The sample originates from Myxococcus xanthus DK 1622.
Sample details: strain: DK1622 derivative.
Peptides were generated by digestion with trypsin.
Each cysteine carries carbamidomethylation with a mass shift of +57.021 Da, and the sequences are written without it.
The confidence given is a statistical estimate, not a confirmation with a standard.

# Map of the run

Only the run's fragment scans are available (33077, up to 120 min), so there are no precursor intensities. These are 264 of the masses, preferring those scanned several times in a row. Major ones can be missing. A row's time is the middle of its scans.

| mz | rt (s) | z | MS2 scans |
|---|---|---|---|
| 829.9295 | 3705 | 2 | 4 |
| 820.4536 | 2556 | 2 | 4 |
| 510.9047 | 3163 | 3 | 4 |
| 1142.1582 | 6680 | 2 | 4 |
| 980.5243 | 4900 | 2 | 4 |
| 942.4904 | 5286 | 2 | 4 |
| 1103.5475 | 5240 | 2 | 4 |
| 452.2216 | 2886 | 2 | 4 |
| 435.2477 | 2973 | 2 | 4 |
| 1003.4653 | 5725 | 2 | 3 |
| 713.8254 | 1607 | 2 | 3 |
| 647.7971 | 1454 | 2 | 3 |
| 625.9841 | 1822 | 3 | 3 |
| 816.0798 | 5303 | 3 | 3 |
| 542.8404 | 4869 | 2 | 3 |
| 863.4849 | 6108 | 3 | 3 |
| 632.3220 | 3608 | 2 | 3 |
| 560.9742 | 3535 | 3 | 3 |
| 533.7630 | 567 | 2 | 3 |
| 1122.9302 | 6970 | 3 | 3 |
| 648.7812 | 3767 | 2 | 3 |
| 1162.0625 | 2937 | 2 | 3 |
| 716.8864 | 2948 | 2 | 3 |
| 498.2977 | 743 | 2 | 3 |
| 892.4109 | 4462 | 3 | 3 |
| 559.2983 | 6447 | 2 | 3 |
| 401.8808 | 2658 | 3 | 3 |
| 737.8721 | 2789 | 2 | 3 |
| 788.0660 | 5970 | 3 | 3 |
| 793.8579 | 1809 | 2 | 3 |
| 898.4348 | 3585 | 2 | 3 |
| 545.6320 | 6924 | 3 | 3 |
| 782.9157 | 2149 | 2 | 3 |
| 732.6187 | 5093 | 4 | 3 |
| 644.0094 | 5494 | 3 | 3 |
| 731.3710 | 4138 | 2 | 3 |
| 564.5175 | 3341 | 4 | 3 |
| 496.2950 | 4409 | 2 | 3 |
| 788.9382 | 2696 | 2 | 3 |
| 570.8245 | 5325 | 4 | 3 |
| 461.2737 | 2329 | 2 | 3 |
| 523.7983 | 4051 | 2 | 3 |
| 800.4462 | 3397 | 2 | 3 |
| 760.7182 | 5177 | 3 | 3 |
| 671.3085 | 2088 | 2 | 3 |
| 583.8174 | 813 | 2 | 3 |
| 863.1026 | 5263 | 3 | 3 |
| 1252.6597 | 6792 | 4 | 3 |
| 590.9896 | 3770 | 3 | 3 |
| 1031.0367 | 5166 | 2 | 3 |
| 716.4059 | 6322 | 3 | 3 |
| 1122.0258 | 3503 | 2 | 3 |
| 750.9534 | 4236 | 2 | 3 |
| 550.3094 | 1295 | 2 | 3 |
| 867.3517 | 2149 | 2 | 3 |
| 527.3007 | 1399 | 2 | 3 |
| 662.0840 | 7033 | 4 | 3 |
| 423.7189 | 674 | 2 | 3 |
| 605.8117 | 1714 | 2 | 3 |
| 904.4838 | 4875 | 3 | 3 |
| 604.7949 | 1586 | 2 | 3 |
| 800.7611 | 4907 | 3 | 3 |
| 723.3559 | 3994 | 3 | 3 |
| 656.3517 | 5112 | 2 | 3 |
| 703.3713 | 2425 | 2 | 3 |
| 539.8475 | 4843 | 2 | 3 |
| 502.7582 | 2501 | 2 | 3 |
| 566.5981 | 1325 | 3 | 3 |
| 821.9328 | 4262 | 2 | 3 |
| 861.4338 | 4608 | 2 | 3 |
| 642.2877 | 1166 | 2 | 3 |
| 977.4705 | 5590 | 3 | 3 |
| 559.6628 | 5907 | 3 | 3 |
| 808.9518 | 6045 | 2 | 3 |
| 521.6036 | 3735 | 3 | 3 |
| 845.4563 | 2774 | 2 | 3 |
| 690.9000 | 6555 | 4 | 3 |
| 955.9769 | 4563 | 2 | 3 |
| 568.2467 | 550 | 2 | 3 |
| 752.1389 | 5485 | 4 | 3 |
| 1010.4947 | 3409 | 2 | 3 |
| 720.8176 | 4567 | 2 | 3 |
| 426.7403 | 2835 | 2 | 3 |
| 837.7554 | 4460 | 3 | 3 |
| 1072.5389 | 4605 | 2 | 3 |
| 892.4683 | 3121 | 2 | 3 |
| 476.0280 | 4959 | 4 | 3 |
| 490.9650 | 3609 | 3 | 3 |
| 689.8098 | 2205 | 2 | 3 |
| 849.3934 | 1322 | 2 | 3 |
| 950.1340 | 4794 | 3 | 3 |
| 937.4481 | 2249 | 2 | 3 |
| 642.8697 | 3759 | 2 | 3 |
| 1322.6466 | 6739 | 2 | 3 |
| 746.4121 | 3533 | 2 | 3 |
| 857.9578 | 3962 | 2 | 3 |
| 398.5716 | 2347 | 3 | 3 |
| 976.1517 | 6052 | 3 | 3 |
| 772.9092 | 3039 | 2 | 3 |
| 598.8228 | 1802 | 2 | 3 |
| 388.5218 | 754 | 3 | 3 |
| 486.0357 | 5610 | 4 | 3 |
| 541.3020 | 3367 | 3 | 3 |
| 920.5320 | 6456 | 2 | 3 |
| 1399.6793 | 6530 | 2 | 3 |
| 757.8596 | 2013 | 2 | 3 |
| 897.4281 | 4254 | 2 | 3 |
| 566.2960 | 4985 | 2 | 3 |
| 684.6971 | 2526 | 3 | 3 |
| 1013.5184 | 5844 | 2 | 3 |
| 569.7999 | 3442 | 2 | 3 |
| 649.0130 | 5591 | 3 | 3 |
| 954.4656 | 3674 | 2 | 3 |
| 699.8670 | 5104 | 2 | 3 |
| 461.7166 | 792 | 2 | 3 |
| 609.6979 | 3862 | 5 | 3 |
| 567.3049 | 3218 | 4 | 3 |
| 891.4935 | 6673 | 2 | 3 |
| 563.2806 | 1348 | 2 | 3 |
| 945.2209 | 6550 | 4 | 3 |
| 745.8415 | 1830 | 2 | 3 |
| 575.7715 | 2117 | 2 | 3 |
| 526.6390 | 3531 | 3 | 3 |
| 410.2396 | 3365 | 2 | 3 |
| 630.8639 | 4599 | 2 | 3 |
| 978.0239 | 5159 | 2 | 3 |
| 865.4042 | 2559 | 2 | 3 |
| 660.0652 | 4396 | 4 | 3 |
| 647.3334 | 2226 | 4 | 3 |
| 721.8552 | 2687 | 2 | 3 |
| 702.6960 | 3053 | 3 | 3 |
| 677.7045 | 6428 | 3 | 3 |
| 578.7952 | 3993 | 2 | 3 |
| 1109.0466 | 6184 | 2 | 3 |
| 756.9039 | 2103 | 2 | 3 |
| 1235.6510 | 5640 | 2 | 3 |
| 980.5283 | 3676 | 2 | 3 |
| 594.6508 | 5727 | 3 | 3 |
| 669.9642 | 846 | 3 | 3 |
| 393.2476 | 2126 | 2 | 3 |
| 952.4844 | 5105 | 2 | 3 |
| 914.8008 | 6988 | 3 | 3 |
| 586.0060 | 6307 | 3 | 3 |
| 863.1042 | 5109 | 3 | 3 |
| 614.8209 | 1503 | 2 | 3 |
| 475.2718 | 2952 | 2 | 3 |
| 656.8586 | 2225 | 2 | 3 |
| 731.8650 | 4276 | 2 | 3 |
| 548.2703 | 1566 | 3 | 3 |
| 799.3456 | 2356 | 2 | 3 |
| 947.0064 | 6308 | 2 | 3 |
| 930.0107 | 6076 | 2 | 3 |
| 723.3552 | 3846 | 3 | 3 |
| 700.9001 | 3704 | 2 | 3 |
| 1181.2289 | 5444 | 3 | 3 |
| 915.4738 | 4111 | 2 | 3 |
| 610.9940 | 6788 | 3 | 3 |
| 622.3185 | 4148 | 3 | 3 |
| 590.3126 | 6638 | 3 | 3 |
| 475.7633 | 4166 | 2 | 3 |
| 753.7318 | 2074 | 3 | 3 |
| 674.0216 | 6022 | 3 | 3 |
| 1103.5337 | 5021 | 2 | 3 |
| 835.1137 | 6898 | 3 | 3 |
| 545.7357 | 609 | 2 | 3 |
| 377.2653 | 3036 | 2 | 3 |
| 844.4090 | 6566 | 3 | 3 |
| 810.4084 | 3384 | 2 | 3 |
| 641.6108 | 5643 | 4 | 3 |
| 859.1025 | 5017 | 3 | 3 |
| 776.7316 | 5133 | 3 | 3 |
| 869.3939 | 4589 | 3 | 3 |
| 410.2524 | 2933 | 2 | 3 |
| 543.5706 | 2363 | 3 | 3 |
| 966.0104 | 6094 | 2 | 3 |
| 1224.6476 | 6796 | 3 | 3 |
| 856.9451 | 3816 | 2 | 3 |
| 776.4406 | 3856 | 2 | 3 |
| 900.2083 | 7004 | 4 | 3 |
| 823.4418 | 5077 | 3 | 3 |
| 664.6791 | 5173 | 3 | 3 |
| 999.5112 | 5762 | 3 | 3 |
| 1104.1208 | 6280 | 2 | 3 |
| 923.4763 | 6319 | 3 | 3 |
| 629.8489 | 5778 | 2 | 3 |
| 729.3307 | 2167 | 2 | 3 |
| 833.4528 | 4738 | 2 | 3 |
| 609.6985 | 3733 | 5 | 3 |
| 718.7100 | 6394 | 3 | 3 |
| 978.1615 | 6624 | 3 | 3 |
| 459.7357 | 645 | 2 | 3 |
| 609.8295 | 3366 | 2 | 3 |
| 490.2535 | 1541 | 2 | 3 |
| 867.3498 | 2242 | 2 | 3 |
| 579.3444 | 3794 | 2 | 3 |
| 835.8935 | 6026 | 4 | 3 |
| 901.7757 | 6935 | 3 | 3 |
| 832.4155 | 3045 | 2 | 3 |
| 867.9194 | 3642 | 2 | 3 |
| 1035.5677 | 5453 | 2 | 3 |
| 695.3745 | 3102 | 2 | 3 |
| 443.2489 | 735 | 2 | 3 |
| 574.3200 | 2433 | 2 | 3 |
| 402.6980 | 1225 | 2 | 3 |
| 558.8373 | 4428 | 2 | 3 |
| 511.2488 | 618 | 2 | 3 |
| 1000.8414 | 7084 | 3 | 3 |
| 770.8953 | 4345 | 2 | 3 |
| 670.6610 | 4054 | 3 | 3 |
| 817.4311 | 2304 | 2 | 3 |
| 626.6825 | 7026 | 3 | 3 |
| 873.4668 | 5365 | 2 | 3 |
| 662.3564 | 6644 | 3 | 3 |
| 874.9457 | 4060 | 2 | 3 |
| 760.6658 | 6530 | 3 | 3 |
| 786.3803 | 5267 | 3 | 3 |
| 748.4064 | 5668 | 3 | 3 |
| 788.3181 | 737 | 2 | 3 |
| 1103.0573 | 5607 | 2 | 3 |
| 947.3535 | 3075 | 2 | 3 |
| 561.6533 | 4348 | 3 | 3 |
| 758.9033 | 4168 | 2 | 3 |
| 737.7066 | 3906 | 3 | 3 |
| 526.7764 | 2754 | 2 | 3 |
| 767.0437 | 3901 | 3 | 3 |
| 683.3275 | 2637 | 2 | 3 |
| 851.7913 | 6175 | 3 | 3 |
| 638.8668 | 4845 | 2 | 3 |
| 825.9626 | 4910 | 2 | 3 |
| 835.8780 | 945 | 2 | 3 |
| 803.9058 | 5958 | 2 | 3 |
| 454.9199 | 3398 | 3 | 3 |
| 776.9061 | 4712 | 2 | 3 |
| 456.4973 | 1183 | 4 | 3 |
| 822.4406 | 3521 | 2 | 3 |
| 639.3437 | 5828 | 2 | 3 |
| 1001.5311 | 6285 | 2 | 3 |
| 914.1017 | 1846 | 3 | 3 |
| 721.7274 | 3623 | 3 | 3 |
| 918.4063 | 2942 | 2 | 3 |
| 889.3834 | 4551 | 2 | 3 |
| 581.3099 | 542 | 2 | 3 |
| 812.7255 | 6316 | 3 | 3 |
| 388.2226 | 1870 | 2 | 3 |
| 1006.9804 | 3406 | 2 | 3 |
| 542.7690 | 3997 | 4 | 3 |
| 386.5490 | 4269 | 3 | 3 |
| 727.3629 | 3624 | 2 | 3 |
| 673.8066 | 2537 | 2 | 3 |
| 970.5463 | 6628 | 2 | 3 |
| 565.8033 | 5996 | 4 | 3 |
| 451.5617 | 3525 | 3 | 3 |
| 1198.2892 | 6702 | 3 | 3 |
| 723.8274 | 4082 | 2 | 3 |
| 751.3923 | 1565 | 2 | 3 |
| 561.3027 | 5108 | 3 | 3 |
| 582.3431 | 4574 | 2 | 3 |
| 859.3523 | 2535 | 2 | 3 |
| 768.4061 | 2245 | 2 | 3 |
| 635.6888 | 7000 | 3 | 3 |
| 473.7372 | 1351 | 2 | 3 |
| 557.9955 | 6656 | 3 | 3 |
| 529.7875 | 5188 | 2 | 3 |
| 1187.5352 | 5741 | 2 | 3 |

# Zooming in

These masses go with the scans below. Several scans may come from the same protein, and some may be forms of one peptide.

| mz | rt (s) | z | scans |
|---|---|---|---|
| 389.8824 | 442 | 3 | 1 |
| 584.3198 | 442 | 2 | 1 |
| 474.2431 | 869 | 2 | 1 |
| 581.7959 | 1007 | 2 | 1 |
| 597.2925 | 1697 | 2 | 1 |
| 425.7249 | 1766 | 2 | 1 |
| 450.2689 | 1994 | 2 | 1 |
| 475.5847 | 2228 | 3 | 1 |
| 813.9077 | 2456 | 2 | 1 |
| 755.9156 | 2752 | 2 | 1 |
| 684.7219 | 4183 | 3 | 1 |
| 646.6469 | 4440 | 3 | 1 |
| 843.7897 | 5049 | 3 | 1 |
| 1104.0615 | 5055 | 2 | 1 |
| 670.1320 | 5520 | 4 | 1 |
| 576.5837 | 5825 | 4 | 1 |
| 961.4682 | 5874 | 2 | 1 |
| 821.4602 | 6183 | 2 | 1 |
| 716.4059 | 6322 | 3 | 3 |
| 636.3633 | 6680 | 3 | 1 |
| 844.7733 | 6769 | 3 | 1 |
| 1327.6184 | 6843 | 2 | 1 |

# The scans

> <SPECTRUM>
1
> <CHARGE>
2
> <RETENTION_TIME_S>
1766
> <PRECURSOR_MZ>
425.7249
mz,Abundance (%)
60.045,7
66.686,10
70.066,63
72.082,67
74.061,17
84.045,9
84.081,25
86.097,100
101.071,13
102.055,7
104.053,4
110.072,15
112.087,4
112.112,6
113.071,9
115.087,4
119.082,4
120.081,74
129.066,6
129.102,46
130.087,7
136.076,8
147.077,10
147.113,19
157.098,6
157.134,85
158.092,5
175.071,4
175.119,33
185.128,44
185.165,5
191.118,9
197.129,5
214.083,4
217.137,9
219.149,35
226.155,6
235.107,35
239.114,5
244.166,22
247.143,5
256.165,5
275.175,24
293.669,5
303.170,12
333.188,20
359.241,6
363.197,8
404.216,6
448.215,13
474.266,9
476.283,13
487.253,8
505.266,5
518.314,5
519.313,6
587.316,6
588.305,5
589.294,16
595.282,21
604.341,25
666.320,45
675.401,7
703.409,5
Peptide: ALAFDSAR
Assignment confidence: 99%
Source protein: Lipoprotein (MXAN_3448, Q1D6S8)
Fragment annotation: immonium S 60.045, immonium L/I 86.097, immonium R-NH3 112.087, immonium F 120.081, a2 157.134, y1-NH3 158.092, y1 175.119, b2 185.128, b3 256.165, y3 333.188, y4 448.215, y5 595.282, y6 666.320
Likely co-fragmented peptide: FVQLSTR (2+), giving b2 247.143, y3 363.197, y4 476.283, y5 604.341, y6 703.409

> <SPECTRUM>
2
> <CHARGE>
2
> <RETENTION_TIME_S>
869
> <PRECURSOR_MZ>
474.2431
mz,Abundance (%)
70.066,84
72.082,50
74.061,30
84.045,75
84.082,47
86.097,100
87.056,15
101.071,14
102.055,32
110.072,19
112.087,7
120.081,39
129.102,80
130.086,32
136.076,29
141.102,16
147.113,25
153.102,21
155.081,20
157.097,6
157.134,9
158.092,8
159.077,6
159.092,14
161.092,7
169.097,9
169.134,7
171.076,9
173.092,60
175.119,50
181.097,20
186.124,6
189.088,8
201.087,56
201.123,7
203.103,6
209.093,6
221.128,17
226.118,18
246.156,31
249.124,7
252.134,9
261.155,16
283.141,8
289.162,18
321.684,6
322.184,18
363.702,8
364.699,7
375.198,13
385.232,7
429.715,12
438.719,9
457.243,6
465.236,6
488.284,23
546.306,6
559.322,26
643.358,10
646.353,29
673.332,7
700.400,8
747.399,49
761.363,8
Peptide: AETSALEAR
Assignment confidence: 99%
Source protein: Helicase HerA central domain-containing protein (MXAN_1591, Q1DBY0)
Fragment annotation: immonium T 74.061, immonium E-H2O 84.045, immonium L/I 86.097, immonium E 102.055, immonium R-NH3 112.087, y1-NH3 158.092, a2 173.092, y1 175.119, b2 201.087, y2 246.156, y3 375.198, y8-H2O^2+ 429.715, p-H2O^2+ 465.236, y4 488.284, y5 559.322, y6 646.353, y7 747.399

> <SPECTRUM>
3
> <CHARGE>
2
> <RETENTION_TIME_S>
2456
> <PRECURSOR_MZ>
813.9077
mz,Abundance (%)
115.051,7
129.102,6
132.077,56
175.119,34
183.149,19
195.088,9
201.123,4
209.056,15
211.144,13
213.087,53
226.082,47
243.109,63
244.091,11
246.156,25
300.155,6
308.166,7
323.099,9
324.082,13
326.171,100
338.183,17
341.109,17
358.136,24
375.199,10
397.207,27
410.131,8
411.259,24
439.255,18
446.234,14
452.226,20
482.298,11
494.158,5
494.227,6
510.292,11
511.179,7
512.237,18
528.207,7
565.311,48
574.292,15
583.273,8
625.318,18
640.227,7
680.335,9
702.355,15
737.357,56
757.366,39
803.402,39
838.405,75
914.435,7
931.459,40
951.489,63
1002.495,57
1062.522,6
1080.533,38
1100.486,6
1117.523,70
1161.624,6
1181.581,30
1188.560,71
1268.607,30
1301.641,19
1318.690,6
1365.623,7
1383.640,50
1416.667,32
Peptide: LPDLADAQTQQAEAR
Assignment confidence: 99%
Source protein: Lipoprotein (MXAN_3448, Q1D6S8)
Fragment annotation: y1 175.119, a2 183.149, b2 211.144, PD internal 213.087, y2 246.156, DLA internal 300.155, b3 326.171, y3 375.199, PDLA internal 397.207, a4 411.259, b4 439.255, y4 446.234, a5 482.298, b5 510.292, PDLAD internal 512.237, y5 574.292, PDLADA internal 583.273, b6 625.318, y6 702.355, y14^2+ 757.366, y7 803.402, y8-NH3 914.435, y8 931.459, y9 1002.495, y10 1117.523, b11 1181.581, y11 1188.560, y12 1301.641, y13 1416.667
Likely co-fragmented peptide: NQDSTELTGDINYR (2+), giving b2 243.109, y2 338.183, b3 358.136, y3 452.226, y4 565.311, y5 680.335, y6 737.357, y7 838.405, y8 951.489, y9 1080.533, y11 1268.607, y12 1383.640

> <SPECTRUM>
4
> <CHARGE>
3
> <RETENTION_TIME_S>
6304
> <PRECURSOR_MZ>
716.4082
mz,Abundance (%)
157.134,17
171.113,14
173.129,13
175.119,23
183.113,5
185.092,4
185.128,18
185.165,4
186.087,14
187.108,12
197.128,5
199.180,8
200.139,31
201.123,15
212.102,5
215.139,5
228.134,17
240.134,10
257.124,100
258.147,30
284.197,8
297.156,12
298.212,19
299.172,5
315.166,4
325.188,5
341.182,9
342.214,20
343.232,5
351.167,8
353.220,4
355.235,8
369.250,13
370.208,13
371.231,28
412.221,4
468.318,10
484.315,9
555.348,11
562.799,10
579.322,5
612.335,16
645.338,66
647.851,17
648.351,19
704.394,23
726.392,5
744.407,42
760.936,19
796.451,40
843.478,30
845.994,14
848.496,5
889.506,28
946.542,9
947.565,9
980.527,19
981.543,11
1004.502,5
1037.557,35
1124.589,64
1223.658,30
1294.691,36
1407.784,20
Peptide: AANLSVAIIAVSGHVVPEMLR
Assignment confidence: 99%
Source protein: Response regulator (MXAN_0460, Q1DF43)
Fragment annotation: AI-CO internal 157.134, VA internal 171.113, LS-CO internal 173.129, y1 175.119, LS-H2O internal 183.113, AI internal 185.128, AN internal 186.087, SV internal 187.108, VP internal 197.128, NL-CO internal 200.139, LS internal 201.123, NL internal 228.134, SVA-H2O internal 240.134, b3 257.124, SVA internal 258.147, VAI internal 284.197, NLS-H2O internal 297.156, AII internal 298.212, ANL internal 299.172, NLS internal 315.166, a4 342.214, AIIA internal 369.250, b4 370.208, LSVA internal 371.231, y10^2+ 562.799, y11^2+ 612.335, y5 645.338, y12^2+ 647.851, y12^2+ iso1 648.351, y13^2+ 704.394, y6-H2O 726.392, y6 744.407, y14^2+ 760.936, y15^2+ 796.451, y7 843.478, y16^2+ 845.994, y17^2+ 889.506, y8 980.527, y9 1037.557, y10 1124.589, y11 1223.658, y12 1294.691, y13 1407.784

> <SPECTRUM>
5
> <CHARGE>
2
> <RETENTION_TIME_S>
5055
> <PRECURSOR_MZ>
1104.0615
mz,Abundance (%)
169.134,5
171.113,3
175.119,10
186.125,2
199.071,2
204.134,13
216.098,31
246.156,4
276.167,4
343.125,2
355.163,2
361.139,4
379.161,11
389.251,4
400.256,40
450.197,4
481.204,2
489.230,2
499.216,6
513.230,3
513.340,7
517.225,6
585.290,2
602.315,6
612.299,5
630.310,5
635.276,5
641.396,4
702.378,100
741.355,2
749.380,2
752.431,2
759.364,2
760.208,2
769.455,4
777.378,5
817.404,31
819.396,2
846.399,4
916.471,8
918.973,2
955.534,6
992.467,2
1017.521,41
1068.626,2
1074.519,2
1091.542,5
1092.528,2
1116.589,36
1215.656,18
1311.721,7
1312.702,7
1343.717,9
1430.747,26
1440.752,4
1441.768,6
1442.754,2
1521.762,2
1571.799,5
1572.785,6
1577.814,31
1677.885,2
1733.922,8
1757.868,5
Peptide: IGSSEGVFSQVVTVDPSELTR
Assignment confidence: 99%
Source protein: Helicase HerA central domain-containing protein (MXAN_1591, Q1DBY0)
Fragment annotation: b2 171.113, y1 175.119, y2 276.167, y3 389.251, b6-H2O 513.230, a7 602.315, b7-H2O 612.299, b7 630.310, y6 702.378, a8 749.380, b8-H2O 759.364, b8 777.378, y7 817.404, b9-H2O 846.399, y8 916.471, b10 992.467, y9 1017.521, b11-NH3 1074.519, b11 1091.542, y10 1116.589, y11 1215.656, y12 1343.717, y13 1430.747, y14 1577.814, y16 1733.922
Likely co-fragmented peptide: SQYANAMEGDALWQQLPVGK (2+), giving y2 204.134, b2 216.098, b3 379.161, y4 400.256, b4 450.197, y5 513.340, b6 635.276, y6 641.396, y7 769.455, y8 955.534, y9 1068.626, y13 1440.752

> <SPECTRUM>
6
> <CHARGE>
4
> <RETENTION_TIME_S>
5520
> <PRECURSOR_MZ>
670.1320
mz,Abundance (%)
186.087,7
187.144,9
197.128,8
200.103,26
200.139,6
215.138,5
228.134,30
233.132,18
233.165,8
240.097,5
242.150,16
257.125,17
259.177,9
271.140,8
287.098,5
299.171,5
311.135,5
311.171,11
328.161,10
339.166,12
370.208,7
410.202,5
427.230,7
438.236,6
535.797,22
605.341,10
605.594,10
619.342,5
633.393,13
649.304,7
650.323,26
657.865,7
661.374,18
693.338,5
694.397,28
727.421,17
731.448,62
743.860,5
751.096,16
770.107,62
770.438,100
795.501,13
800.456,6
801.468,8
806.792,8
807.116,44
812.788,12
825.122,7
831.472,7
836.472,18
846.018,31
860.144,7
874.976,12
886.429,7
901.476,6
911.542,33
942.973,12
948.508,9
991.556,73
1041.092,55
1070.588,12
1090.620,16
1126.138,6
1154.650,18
Peptide: VAAQGAVVCMTKPVPLRELVQAIAR
Assignment confidence: 99%
Source protein: Response regulator (MXAN_0460, Q1DF43)
Fragment annotation: QG internal 186.087, PV internal 197.128, AQ internal 200.103, VQ-CO internal 200.139, VQ internal 228.134, b3 242.150, AQG internal 257.125, AAQ internal 271.140, VQA internal 299.171, AAQG internal 328.161, b4 370.208, b5-NH3 410.202, b5 427.230, y11^2+ 633.393, y17^3+ 661.374, y18^3+ 694.397, y19^3+ 727.421, y13^2+ 731.448, y20^3+ 751.096, y21^3+ 770.107, y21^3+ iso1 770.438, y14^2+ 795.501, y22^3+ 812.788, y23^3+ 836.472, y15^2+ 846.018, y24^3+ 860.144, y16^2+ 911.542, y17^2+ 991.556, y18^2+ 1041.092, y19^2+ 1090.620, y20^2+ 1126.138, y21^2+ 1154.650

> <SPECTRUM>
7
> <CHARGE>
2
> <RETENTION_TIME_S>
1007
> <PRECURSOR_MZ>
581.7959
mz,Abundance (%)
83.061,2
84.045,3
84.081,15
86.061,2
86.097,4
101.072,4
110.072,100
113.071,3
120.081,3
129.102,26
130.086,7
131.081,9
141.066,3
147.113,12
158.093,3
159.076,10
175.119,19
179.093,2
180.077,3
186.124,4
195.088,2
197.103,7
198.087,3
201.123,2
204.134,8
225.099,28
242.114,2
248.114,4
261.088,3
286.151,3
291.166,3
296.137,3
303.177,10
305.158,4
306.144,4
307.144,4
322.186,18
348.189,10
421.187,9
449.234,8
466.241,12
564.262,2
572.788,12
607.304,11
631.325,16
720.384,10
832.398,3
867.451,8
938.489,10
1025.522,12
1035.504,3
Peptide: HSAFLGTTGSGK
Assignment confidence: 99%
Source protein: Helicase HerA central domain-containing protein (MXAN_1591, Q1DBY0)
Fragment annotation: immonium K-NH3 84.081, immonium L/I 86.097, immonium H 110.072, immonium F 120.081, y1-H2O 129.102, y1-NH3 130.086, SA-CO internal 131.081, SA-H2O internal 141.066, y1 147.113, SA internal 159.076, y2-H2O 186.124, a2 197.103, y2 204.134, b2 225.099, y3 291.166, b3 296.137, SAF internal 306.144, y4 348.189, y5 449.234, p-H2O^2+ 572.788, y7 607.304, y8 720.384, y9 867.451, y10 938.489, y11 1025.522

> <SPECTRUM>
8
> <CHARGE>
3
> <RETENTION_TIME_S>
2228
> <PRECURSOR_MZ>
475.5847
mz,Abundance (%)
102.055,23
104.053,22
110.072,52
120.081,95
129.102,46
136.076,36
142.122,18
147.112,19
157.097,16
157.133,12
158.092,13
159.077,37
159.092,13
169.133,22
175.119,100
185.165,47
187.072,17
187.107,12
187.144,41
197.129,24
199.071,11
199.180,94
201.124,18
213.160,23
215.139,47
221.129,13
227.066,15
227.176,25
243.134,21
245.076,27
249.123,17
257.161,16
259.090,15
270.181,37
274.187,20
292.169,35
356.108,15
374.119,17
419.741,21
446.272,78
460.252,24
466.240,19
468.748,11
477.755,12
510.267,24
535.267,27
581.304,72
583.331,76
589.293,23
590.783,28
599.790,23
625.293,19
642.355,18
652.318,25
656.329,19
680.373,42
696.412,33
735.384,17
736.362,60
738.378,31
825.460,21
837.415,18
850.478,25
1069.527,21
Peptide: ILEDEELHGTIR
Assignment confidence: 99%
Source protein: Helicase HerA central domain-containing protein (MXAN_1591, Q1DBY0)
Fragment annotation: immonium E 102.055, immonium H 110.072, y1-NH3 158.092, y1 175.119, a2 199.180, b2 227.176, y5^2+ 292.169, EDE-H2O internal 356.108, EDE internal 374.119, y4 446.272, y8-H2O^2+ 468.748, y8^2+ 477.755, y9^2+ 535.267, y5 583.331, y10-H2O^2+ 590.783, y10^2+ 599.790, y11^2+ 656.329, y6 696.412, y7 825.460, y9 1069.527

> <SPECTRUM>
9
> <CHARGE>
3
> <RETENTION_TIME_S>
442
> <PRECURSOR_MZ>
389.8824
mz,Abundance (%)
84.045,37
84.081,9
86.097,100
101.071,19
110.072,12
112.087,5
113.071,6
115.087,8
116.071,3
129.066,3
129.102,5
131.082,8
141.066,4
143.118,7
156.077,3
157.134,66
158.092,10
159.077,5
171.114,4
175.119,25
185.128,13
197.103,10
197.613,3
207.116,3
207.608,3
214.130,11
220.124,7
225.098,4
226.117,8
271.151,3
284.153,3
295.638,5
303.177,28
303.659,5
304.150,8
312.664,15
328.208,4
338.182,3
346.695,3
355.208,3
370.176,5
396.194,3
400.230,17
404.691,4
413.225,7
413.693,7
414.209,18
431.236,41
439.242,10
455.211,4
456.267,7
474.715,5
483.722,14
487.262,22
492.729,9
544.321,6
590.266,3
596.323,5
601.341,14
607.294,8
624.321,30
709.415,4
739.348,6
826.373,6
Peptide: GRPQQGLQGAR
Assignment confidence: 99%
Source protein: Response regulator (MXAN_0460, Q1DF43)
Fragment annotation: immonium Q-NH3 84.045, immonium L/I 86.097, immonium Q 101.071, immonium R-NH3 112.087, GA internal 129.066, GL-CO internal 143.118, y1-NH3 158.092, GL internal 171.114, y1 175.119, b2-NH3 197.103, y4-NH3^2+ 207.608, b2 214.130, b4^2+ 220.124, PQ internal 226.117, b5^2+ 284.153, y3 303.177, b6-H2O^2+ 303.659, b6-NH3^2+ 304.150, b6^2+ 312.664, y4-H2O 413.225, y4-NH3 414.209, y4 431.236, b4 439.242, y5 544.321, a6 596.323, y6 601.341, b6-NH3 607.294, b6 624.321

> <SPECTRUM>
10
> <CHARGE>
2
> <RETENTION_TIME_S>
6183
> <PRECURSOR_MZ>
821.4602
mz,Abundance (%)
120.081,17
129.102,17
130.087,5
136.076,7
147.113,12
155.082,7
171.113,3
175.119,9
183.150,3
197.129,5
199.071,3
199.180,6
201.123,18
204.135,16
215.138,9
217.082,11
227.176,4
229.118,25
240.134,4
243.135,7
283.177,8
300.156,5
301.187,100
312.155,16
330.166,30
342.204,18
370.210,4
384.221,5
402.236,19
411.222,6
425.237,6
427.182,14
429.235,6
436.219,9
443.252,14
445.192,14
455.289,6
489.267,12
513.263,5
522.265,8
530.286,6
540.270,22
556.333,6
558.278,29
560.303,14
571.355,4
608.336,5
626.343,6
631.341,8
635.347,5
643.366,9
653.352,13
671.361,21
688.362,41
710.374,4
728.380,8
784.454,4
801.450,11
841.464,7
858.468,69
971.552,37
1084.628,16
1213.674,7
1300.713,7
Peptide: LDISELLGLGAASTPGK
Assignment confidence: 99%
Source protein: Helicase HerA central domain-containing protein (MXAN_1591, Q1DBY0)
Fragment annotation: y1-H2O 129.102, y1-NH3 130.087, y1 147.113, PG internal 155.082, LG internal 171.113, SE-H2O internal 199.071, LL-CO internal 199.180, a2 201.123, y2 204.135, EL-CO internal 215.138, SE internal 217.082, LL internal 227.176, b2 229.118, EL internal 243.135, y3-H2O 283.177, y3 301.187, ISE-H2O internal 312.155, ISE internal 330.166, b3 342.204, y4-H2O 384.221, y4 402.236, b4-H2O 411.222, b4 429.235, ISEL internal 443.252, DISE internal 445.192, y5 489.267, a5 530.286, b5-H2O 540.270, b5 558.278, y6 560.303, y7 631.341, a6 643.366, b6-H2O 653.352, b6 671.361, y8 688.362, y9 801.450, b8 841.464, y10 858.468, y11 971.552, y12 1084.628, y13 1213.674, y14 1300.713

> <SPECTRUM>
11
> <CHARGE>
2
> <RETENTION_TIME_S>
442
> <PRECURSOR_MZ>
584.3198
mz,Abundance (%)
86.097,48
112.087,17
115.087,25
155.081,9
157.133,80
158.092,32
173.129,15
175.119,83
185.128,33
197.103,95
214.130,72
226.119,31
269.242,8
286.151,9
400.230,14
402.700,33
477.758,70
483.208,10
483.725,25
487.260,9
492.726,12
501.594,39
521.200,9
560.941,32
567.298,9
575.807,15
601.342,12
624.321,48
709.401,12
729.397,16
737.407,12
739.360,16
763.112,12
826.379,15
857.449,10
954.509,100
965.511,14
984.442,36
The same neutral mass as scan 9, in a different charge state and at about the same time. Shared peaks include scan 9's b2, b6, y1 and y6.
Peptide: GRPQQGLQGAR
Assignment confidence: 99%
Source protein: Response regulator (MXAN_0460, Q1DF43)
Fragment annotation: immonium L/I 86.097, immonium R-NH3 112.087, y1-NH3 158.092, y1 175.119, b2-NH3 197.103, b2 214.130, PQ internal 226.119, y3-NH3 286.151, y9^2+ 477.758, b5 567.298, p-NH3^2+ 575.807, y6 601.342, b6 624.321, y7 729.397, b7 737.407, y8 857.449, y9 954.509

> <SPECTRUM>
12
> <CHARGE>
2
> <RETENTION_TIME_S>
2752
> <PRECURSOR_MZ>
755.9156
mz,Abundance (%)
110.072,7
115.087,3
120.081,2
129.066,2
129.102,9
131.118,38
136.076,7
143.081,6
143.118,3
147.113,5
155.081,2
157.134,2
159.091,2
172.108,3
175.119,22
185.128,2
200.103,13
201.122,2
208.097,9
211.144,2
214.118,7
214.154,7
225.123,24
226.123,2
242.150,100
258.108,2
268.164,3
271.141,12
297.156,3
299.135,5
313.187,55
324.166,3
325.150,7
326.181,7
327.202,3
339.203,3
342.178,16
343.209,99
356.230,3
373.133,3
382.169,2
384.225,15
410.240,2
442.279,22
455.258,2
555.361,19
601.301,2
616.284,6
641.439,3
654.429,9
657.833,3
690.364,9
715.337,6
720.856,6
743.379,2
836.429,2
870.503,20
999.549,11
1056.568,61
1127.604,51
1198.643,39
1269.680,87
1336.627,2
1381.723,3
Peptide: IQAAAGEDTVLVPAR
Assignment confidence: 99%
Source protein: Lipoprotein (MXAN_3448, Q1D6S8)
Fragment annotation: AA-CO internal 115.087, AG internal 129.066, AA internal 143.081, QA-CO internal 172.108, y1 175.119, QA internal 200.103, TV internal 201.122, AAA internal 214.118, a2 214.154, b2-NH3 225.123, b2 242.150, AGE internal 258.108, VPA internal 268.164, QAA internal 271.141, b3 313.187, y3-NH3 326.181, QAAA internal 342.178, y3 343.209, a4 356.230, AGED internal 373.133, b4 384.225, y4 442.279, b5 455.258, y5 555.361, y6 654.429, y14-H2O^2+ 690.364, y8 870.503, y9 999.549, y10 1056.568, y11 1127.604, y12 1198.643, y13 1269.680

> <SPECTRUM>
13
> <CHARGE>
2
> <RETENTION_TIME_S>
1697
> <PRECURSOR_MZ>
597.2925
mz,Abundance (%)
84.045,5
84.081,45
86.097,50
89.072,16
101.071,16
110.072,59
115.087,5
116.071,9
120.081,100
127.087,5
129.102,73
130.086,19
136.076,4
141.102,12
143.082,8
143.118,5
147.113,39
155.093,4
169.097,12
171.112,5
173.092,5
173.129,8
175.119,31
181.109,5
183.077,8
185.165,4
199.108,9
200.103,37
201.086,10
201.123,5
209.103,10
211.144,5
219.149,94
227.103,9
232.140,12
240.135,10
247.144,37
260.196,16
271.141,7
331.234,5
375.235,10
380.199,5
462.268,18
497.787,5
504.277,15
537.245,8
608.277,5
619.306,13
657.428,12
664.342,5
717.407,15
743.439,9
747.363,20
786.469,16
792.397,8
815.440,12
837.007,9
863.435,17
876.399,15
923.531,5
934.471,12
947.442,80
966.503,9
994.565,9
Peptide: FVAEQDESLR
Assignment confidence: 99%
Source protein: Helicase HerA central domain-containing protein (MXAN_1591, Q1DBY0)
Fragment annotation: immonium E-H2O 84.045, immonium L/I 86.097, immonium Q 101.071, immonium F 120.081, VA-CO internal 143.118, VA internal 171.112, AE-CO internal 173.092, SL-CO internal 173.129, y1 175.119, AE-H2O internal 183.077, AE internal 201.086, SL internal 201.123, a2 219.149, b2 247.144, y3 375.235, y4 504.277, y5 619.306, y6 747.363, y7 876.399, y8 947.442

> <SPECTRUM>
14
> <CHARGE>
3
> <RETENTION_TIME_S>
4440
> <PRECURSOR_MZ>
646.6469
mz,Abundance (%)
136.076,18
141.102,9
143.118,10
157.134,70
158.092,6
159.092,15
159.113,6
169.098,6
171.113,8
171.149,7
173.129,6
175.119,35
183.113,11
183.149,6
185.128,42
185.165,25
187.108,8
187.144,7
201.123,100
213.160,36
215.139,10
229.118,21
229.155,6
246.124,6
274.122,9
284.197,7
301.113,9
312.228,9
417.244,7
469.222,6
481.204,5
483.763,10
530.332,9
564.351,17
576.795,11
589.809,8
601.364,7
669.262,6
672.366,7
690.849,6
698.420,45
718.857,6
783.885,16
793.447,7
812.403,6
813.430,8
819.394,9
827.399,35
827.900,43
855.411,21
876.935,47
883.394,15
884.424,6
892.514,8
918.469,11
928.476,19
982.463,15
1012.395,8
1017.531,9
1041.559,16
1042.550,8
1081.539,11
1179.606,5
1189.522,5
Peptide: DLSWEEHLDDPALIER
Assignment confidence: 99%
Source protein: Helicase HerA central domain-containing protein (MXAN_1591, Q1DBY0)
Fragment annotation: y1-NH3 158.092, immonium W 159.092, y1 175.119, a2 201.123, b2 229.118, y3 417.244, HLDD internal 481.204, y4 530.332, y10^2+ 589.809, y5 601.364, y6 698.420, y12^2+ 718.857, y14^2+ 855.411, y8 928.476, y9 1041.559
Likely co-fragmented peptide: VLVVDDAIFM[+15.9949]R (2+), giving b2 213.160, b3 312.228, y3 469.222, y7 883.394, y8 982.463, y9 1081.539

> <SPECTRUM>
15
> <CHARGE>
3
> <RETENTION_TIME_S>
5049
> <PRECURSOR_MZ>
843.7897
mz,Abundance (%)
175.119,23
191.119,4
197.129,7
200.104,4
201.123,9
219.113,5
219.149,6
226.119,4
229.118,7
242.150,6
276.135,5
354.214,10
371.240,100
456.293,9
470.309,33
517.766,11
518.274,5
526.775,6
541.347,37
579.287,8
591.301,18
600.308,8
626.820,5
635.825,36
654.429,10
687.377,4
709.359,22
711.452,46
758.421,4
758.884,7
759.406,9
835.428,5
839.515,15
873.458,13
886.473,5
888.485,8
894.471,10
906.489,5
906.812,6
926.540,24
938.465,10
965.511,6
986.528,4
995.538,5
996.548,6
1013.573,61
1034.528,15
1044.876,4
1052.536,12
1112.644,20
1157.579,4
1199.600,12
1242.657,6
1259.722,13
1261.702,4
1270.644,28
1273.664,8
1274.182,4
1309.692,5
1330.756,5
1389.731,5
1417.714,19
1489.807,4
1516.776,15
Peptide: LSVRPPEDASFAFVSSQGIAVPVR
Assignment confidence: 99%
Source protein: Lipoprotein (MXAN_3448, Q1D6S8)
Fragment annotation: y1 175.119, FA-CO internal 191.119, VP internal 197.129, b2 201.123, FA internal 219.113, GIA internal 242.150, y3-NH3 354.214, y3 371.240, b4 456.293, y4 470.309, b10-H2O^2+ 517.766, b10^2+ 526.775, y5 541.347, b11-H2O^2+ 591.301, b11^2+ 600.308, b12-H2O^2+ 626.820, b12^2+ 635.825, y6 654.429, b13^2+ 709.359, y7 711.452, y8 839.515, b8 894.471, y9 926.540, b18^2+ 938.465, b9 965.511, y10-NH3 996.548, y10 1013.573, b10-H2O 1034.528, b10 1052.536, y11 1112.644, b11 1199.600, a12 1242.657, y12 1259.722, b12 1270.644, y13 1330.756, b13 1417.714, b14 1516.776

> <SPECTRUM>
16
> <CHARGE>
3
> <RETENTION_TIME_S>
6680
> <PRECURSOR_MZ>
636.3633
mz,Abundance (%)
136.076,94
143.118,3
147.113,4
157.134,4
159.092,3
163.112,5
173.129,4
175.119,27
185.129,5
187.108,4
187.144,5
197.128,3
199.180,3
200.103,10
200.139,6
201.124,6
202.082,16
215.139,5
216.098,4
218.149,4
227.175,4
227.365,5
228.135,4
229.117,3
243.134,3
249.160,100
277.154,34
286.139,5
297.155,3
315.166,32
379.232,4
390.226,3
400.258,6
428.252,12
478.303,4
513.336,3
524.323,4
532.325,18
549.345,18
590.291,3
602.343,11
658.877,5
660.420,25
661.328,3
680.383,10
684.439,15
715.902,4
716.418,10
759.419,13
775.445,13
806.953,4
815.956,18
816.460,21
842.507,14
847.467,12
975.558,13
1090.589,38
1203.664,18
Peptide: YILSNLIDSLDKPFIR
Assignment confidence: 90%
Source protein: Helicase HerA central domain-containing protein (MXAN_1591, Q1DBY0)
Fragment annotation: immonium Y 136.076, LS-CO internal 173.129, y1 175.119, IL-CO internal 199.180, NL-CO internal 200.139, LS internal 201.124, SN internal 202.082, IL internal 227.175, NL internal 228.135, ID internal 229.117, a2 249.160, b2 277.154, LSN-H2O internal 297.155, LSN internal 315.166, ILSN internal 428.252, y4 532.325, y10^2+ 602.343, y11^2+ 658.877, y5 660.420, y12^2+ 715.902, y13^2+ 759.419, y6 775.445, y14-H2O^2+ 806.953, y14^2+ 815.956, y14^2+ iso1 816.460, y8 975.558, y9 1090.589, y10 1203.664

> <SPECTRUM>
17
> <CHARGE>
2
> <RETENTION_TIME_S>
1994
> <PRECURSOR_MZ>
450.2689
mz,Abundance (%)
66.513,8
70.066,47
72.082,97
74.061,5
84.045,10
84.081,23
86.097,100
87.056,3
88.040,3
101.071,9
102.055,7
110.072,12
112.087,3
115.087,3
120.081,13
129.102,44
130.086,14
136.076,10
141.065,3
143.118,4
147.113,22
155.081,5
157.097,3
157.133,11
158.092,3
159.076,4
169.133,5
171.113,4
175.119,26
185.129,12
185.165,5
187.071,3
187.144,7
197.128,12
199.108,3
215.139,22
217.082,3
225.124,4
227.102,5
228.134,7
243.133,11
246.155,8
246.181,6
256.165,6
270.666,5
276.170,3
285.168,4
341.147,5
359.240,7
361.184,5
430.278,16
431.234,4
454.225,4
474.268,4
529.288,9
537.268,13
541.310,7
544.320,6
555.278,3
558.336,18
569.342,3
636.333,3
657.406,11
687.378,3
Peptide: ELVQAIAR
Assignment confidence: 99%
Source protein: Response regulator (MXAN_0460, Q1DF43)
Fragment annotation: immonium V 72.082, immonium E-H2O 84.045, immonium L/I 86.097, immonium Q 101.071, a1 102.055, immonium R-NH3 112.087, AI-CO internal 157.133, y1-NH3 158.092, y1 175.119, AI internal 185.129, a2 215.139, b2-H2O 225.124, VQ internal 228.134, b2 243.133, y2 246.155, AIA internal 256.165, y3 359.240, y4 430.278, y5-NH3 541.310, y5 558.336, y6 657.406

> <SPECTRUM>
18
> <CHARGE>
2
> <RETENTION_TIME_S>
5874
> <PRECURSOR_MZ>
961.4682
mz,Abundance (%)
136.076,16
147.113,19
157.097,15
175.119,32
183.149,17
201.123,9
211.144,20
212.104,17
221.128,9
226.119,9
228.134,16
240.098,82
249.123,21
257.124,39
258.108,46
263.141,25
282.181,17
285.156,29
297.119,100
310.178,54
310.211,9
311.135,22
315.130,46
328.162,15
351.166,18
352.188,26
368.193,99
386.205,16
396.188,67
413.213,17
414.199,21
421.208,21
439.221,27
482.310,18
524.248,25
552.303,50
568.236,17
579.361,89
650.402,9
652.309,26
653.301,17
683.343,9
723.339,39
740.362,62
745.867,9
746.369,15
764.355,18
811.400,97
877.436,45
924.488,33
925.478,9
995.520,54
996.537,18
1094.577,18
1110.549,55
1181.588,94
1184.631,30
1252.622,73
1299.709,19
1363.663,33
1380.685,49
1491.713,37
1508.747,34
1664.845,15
Peptide: EQGVQQAADAIAGMLEYK
Assignment confidence: 99%
Source protein: Helicase HerA central domain-containing protein (MXAN_1591, Q1DBY0)
Fragment annotation: immonium Y 136.076, y1 147.113, GV internal 157.097, VQ internal 228.134, b2-H2O 240.098, QQ internal 257.124, b2 258.108, QGV internal 285.156, b3-H2O 297.119, y2 310.178, b3 315.130, QQA internal 328.162, a4 386.205, b4-H2O 396.188, QGVQ internal 413.213, b4 414.199, y3-H2O 421.208, y3 439.221, b5-H2O 524.248, y4 552.303, b6-H2O 652.309, y5 683.343, b7-H2O 723.339, y6 740.362, y14-H2O^2+ 745.867, y14-NH3^2+ 746.369, y7 811.400, y8 924.488, y9 995.520, y10 1110.549, y11 1181.588, y12 1252.622, y13-NH3 1363.663, y13 1380.685, y14-NH3 1491.713, y14 1508.747, y16 1664.845

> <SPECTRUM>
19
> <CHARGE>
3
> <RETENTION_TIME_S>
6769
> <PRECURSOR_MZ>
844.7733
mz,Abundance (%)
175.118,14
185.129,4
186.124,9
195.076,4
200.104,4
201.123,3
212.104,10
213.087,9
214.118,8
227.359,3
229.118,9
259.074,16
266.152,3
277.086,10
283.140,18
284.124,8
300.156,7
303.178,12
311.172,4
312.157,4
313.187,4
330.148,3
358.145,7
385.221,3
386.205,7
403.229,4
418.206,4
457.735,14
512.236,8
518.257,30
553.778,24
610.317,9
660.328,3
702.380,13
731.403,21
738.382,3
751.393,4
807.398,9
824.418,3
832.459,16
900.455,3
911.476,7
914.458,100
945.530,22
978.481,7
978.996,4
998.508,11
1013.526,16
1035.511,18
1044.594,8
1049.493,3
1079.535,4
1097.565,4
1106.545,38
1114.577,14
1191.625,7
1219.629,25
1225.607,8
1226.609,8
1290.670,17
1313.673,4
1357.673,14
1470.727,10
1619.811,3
Peptide: ARPFGMFLDAIAQTVPDALDQQK
Assignment confidence: 90%
Source protein: Lipoprotein (MXAN_6381, Q1CYL8)
Fragment annotation: AI internal 185.129, AQ internal 200.104, TV internal 201.123, PD internal 213.087, LD internal 229.118, PDA internal 284.124, LDA internal 300.156, VPD internal 312.157, IAQ internal 313.187, y3-H2O 385.221, y3-NH3 386.205, y3 403.229, y8^2+ 457.735, PDALD internal 512.236, y4 518.257, b10^2+ 553.778, b11^2+ 610.317, b6 660.328, y6 702.380, b14-H2O^2+ 751.393, b7 807.398, y8 914.458, y9 1013.526, b9 1035.511, b10 1106.545, y10 1114.577, b11 1219.629, y11-NH3 1225.607, y11-NH3 iso1 1226.609, b12 1290.670, y12 1313.673

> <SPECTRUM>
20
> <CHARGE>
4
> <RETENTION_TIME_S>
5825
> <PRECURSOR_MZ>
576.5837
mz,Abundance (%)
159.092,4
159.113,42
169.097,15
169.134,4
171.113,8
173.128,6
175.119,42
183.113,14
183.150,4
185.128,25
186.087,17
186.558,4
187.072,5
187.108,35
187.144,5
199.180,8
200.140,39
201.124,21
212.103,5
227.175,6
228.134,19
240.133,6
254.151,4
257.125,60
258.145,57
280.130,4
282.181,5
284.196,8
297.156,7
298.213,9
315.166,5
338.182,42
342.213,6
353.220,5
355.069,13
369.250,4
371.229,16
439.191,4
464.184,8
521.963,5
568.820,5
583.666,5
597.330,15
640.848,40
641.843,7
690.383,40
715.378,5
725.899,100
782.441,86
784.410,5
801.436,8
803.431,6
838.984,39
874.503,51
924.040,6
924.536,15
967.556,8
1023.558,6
Compared with scan 4, this peptide measures about 156.10 Da heavier. Shared peaks include scan 4's b3 and y1. Shifted by that mass, divided by the ion's charge: scan 4's y5 to 801.436 (y6 here), y10^2+ to 640.848 (y11^2+ here), y11^2+ to 690.383 (y12^2+ here), y12^2+ to 725.899 (y13^2+ here), y13^2+ to 782.441 (y14^2+ here).
Peptide: AANLSVAIIAVSGHVVPEMLRR
Assignment confidence: 99%
Source protein: Response regulator (MXAN_0460, Q1DF43)
Fragment annotation: SV-CO internal 159.113, SV-H2O internal 169.097, VA internal 171.113, LS-CO internal 173.128, y1 175.119, LS-H2O internal 183.113, AI internal 185.128, AN internal 186.087, SV internal 187.108, II-CO internal 199.180, NL-CO internal 200.140, LS internal 201.124, II internal 227.175, NL internal 228.134, SVA-H2O internal 240.133, b3 257.125, SVA internal 258.145, VAI internal 284.196, NLS-H2O internal 297.156, AII internal 298.213, NLS internal 315.166, AIIA internal 369.250, LSVA internal 371.229, y14^3+ 521.963, y9^2+ 568.820, y10^2+ 597.330, y11^2+ 640.848, y12^2+ 690.383, y13^2+ 725.899, y14^2+ 782.441, y6-NH3 784.410, y6 801.436, y15^2+ 838.984, y16^2+ 874.503, y17^2+ 924.040, y18^2+ 967.556

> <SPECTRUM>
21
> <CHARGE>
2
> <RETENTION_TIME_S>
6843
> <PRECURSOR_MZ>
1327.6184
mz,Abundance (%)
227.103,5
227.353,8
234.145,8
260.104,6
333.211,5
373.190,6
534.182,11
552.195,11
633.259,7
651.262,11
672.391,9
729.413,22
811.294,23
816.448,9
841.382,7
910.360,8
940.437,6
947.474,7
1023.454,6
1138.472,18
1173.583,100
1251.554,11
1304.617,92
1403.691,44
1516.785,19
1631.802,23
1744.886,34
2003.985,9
Peptide: SGEYDVCVLDLVMPEMSGPELVSK
Assignment confidence: 99%
Source protein: Response regulator (MXAN_0460, Q1DF43)
Fragment annotation: PE internal 227.103, y2 234.145, VC internal 260.104, y3 333.211, CVL internal 373.190, b5-H2O 534.182, b5 552.195, b6-H2O 633.259, b6 651.262, y6 672.391, y7 729.413, b7 811.294, y8 816.448, b8 910.360, b9 1023.454, b10 1138.472, y11 1173.583, b11 1251.554, y12 1304.617, y13 1403.691, y14 1516.785, y15 1631.802, y16 1744.886, y18 2003.985

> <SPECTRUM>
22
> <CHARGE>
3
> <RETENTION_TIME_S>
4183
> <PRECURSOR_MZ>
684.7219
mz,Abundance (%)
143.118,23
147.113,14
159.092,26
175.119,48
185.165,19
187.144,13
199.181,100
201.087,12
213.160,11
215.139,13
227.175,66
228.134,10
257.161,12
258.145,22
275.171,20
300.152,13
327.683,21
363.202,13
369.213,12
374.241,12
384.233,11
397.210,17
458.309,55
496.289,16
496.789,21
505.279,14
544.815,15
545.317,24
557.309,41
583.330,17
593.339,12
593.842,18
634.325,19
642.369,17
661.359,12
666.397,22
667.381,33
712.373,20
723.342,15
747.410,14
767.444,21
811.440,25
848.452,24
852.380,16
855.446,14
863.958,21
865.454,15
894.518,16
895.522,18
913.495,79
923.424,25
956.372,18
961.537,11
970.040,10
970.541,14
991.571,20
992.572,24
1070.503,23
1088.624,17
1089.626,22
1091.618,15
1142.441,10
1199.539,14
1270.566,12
Peptide: LLVQRPPGTELTLEMVQK
Assignment confidence: 99%
Source protein: Helicase HerA central domain-containing protein (MXAN_1591, Q1DBY0)
Fragment annotation: y1 147.113, a2 199.181, b2 227.175, y2-H2O 257.161, y2-NH3 258.145, y2 275.171, y3 374.241, VQR internal 384.233, y4 505.279, b11-H2O^2+ 593.842, y5 634.325, y6 747.410, y7 848.452, y15-NH3^2+ 855.446, y15^2+ 863.958, y16^2+ 913.495, y8 961.537, y17^2+ 970.040, y17^2+ iso1 970.541, b10 1091.618
Likely co-fragmented peptide: VAEFAEFNWEK (2+), giving y5 723.342, y7 923.424, y9 1199.539, y10 1270.566

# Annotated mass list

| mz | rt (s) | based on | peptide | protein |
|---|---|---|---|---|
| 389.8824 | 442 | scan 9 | GRPQQGLQGAR | Response regulator (Q1DF43) |
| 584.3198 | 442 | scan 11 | GRPQQGLQGAR | Response regulator (Q1DF43) |
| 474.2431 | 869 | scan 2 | AETSALEAR | Helicase HerA central domain-containing protein (Q1DBY0) |
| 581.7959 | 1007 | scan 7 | HSAFLGTTGSGK | Helicase HerA central domain-containing protein (Q1DBY0) |
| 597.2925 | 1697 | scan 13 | FVAEQDESLR | Helicase HerA central domain-containing protein (Q1DBY0) |
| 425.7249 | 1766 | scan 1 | ALAFDSAR | Lipoprotein (Q1D6S8) |
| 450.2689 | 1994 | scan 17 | ELVQAIAR | Response regulator (Q1DF43) |
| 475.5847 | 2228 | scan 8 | ILEDEELHGTIR | Helicase HerA central domain-containing protein (Q1DBY0) |
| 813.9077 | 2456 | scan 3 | LPDLADAQTQQAEAR | Lipoprotein (Q1D6S8) |
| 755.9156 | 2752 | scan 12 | IQAAAGEDTVLVPAR | Lipoprotein (Q1D6S8) |
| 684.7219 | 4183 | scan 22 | LLVQRPPGTELTLEMVQK | Helicase HerA central domain-containing protein (Q1DBY0) |
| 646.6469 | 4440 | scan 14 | DLSWEEHLDDPALIER | Helicase HerA central domain-containing protein (Q1DBY0) |
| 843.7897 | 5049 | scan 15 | LSVRPPEDASFAFVSSQGIAVPVR | Lipoprotein (Q1D6S8) |
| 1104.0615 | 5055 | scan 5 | IGSSEGVFSQVVTVDPSELTR | Helicase HerA central domain-containing protein (Q1DBY0) |
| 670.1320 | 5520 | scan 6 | VAAQGAVVCMTKPVPLRELVQAIAR | Response regulator (Q1DF43) |
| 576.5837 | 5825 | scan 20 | AANLSVAIIAVSGHVVPEMLRR | Response regulator (Q1DF43) |
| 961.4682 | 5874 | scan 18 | EQGVQQAADAIAGMLEYK | Helicase HerA central domain-containing protein (Q1DBY0) |
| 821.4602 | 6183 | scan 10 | LDISELLGLGAASTPGK | Helicase HerA central domain-containing protein (Q1DBY0) |
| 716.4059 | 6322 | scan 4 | AANLSVAIIAVSGHVVPEMLR | Response regulator (Q1DF43) |
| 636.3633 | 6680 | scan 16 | YILSNLIDSLDKPFIR | Helicase HerA central domain-containing protein (Q1DBY0) |
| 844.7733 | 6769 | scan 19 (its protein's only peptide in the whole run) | ARPFGMFLDAIAQTVPDALDQQK | Lipoprotein (Q1CYL8) (rests on one peptide) |
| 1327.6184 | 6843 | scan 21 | SGEYDVCVLDLVMPEMSGPELVSK | Response regulator (Q1DF43) |

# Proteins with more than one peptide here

- Scans 1, 3, 12 and 15: 4 peptides of Lipoprotein (MXAN_3448, Q1D6S8). These scans cover residues 140-154, 226-249 and 287-309 of its 369 residues.
- Scans 2, 5, 7, 8, 10, 13, 14, 16, 18 and 22: 10 peptides of Helicase HerA central domain-containing protein (MXAN_1591, Q1DBY0). These scans cover residues 109-124, 157-168, 661-669, 748-780, 813-828, 869-886, 904-931 and 967-983 of its 1161 residues.
- Scans 4, 6, 9, 11, 17, 20 and 21: 6 peptides of Response regulator (MXAN_0460, Q1DF43). These scans cover residues 169-192, 195-241 and 244-254 of its 255 residues.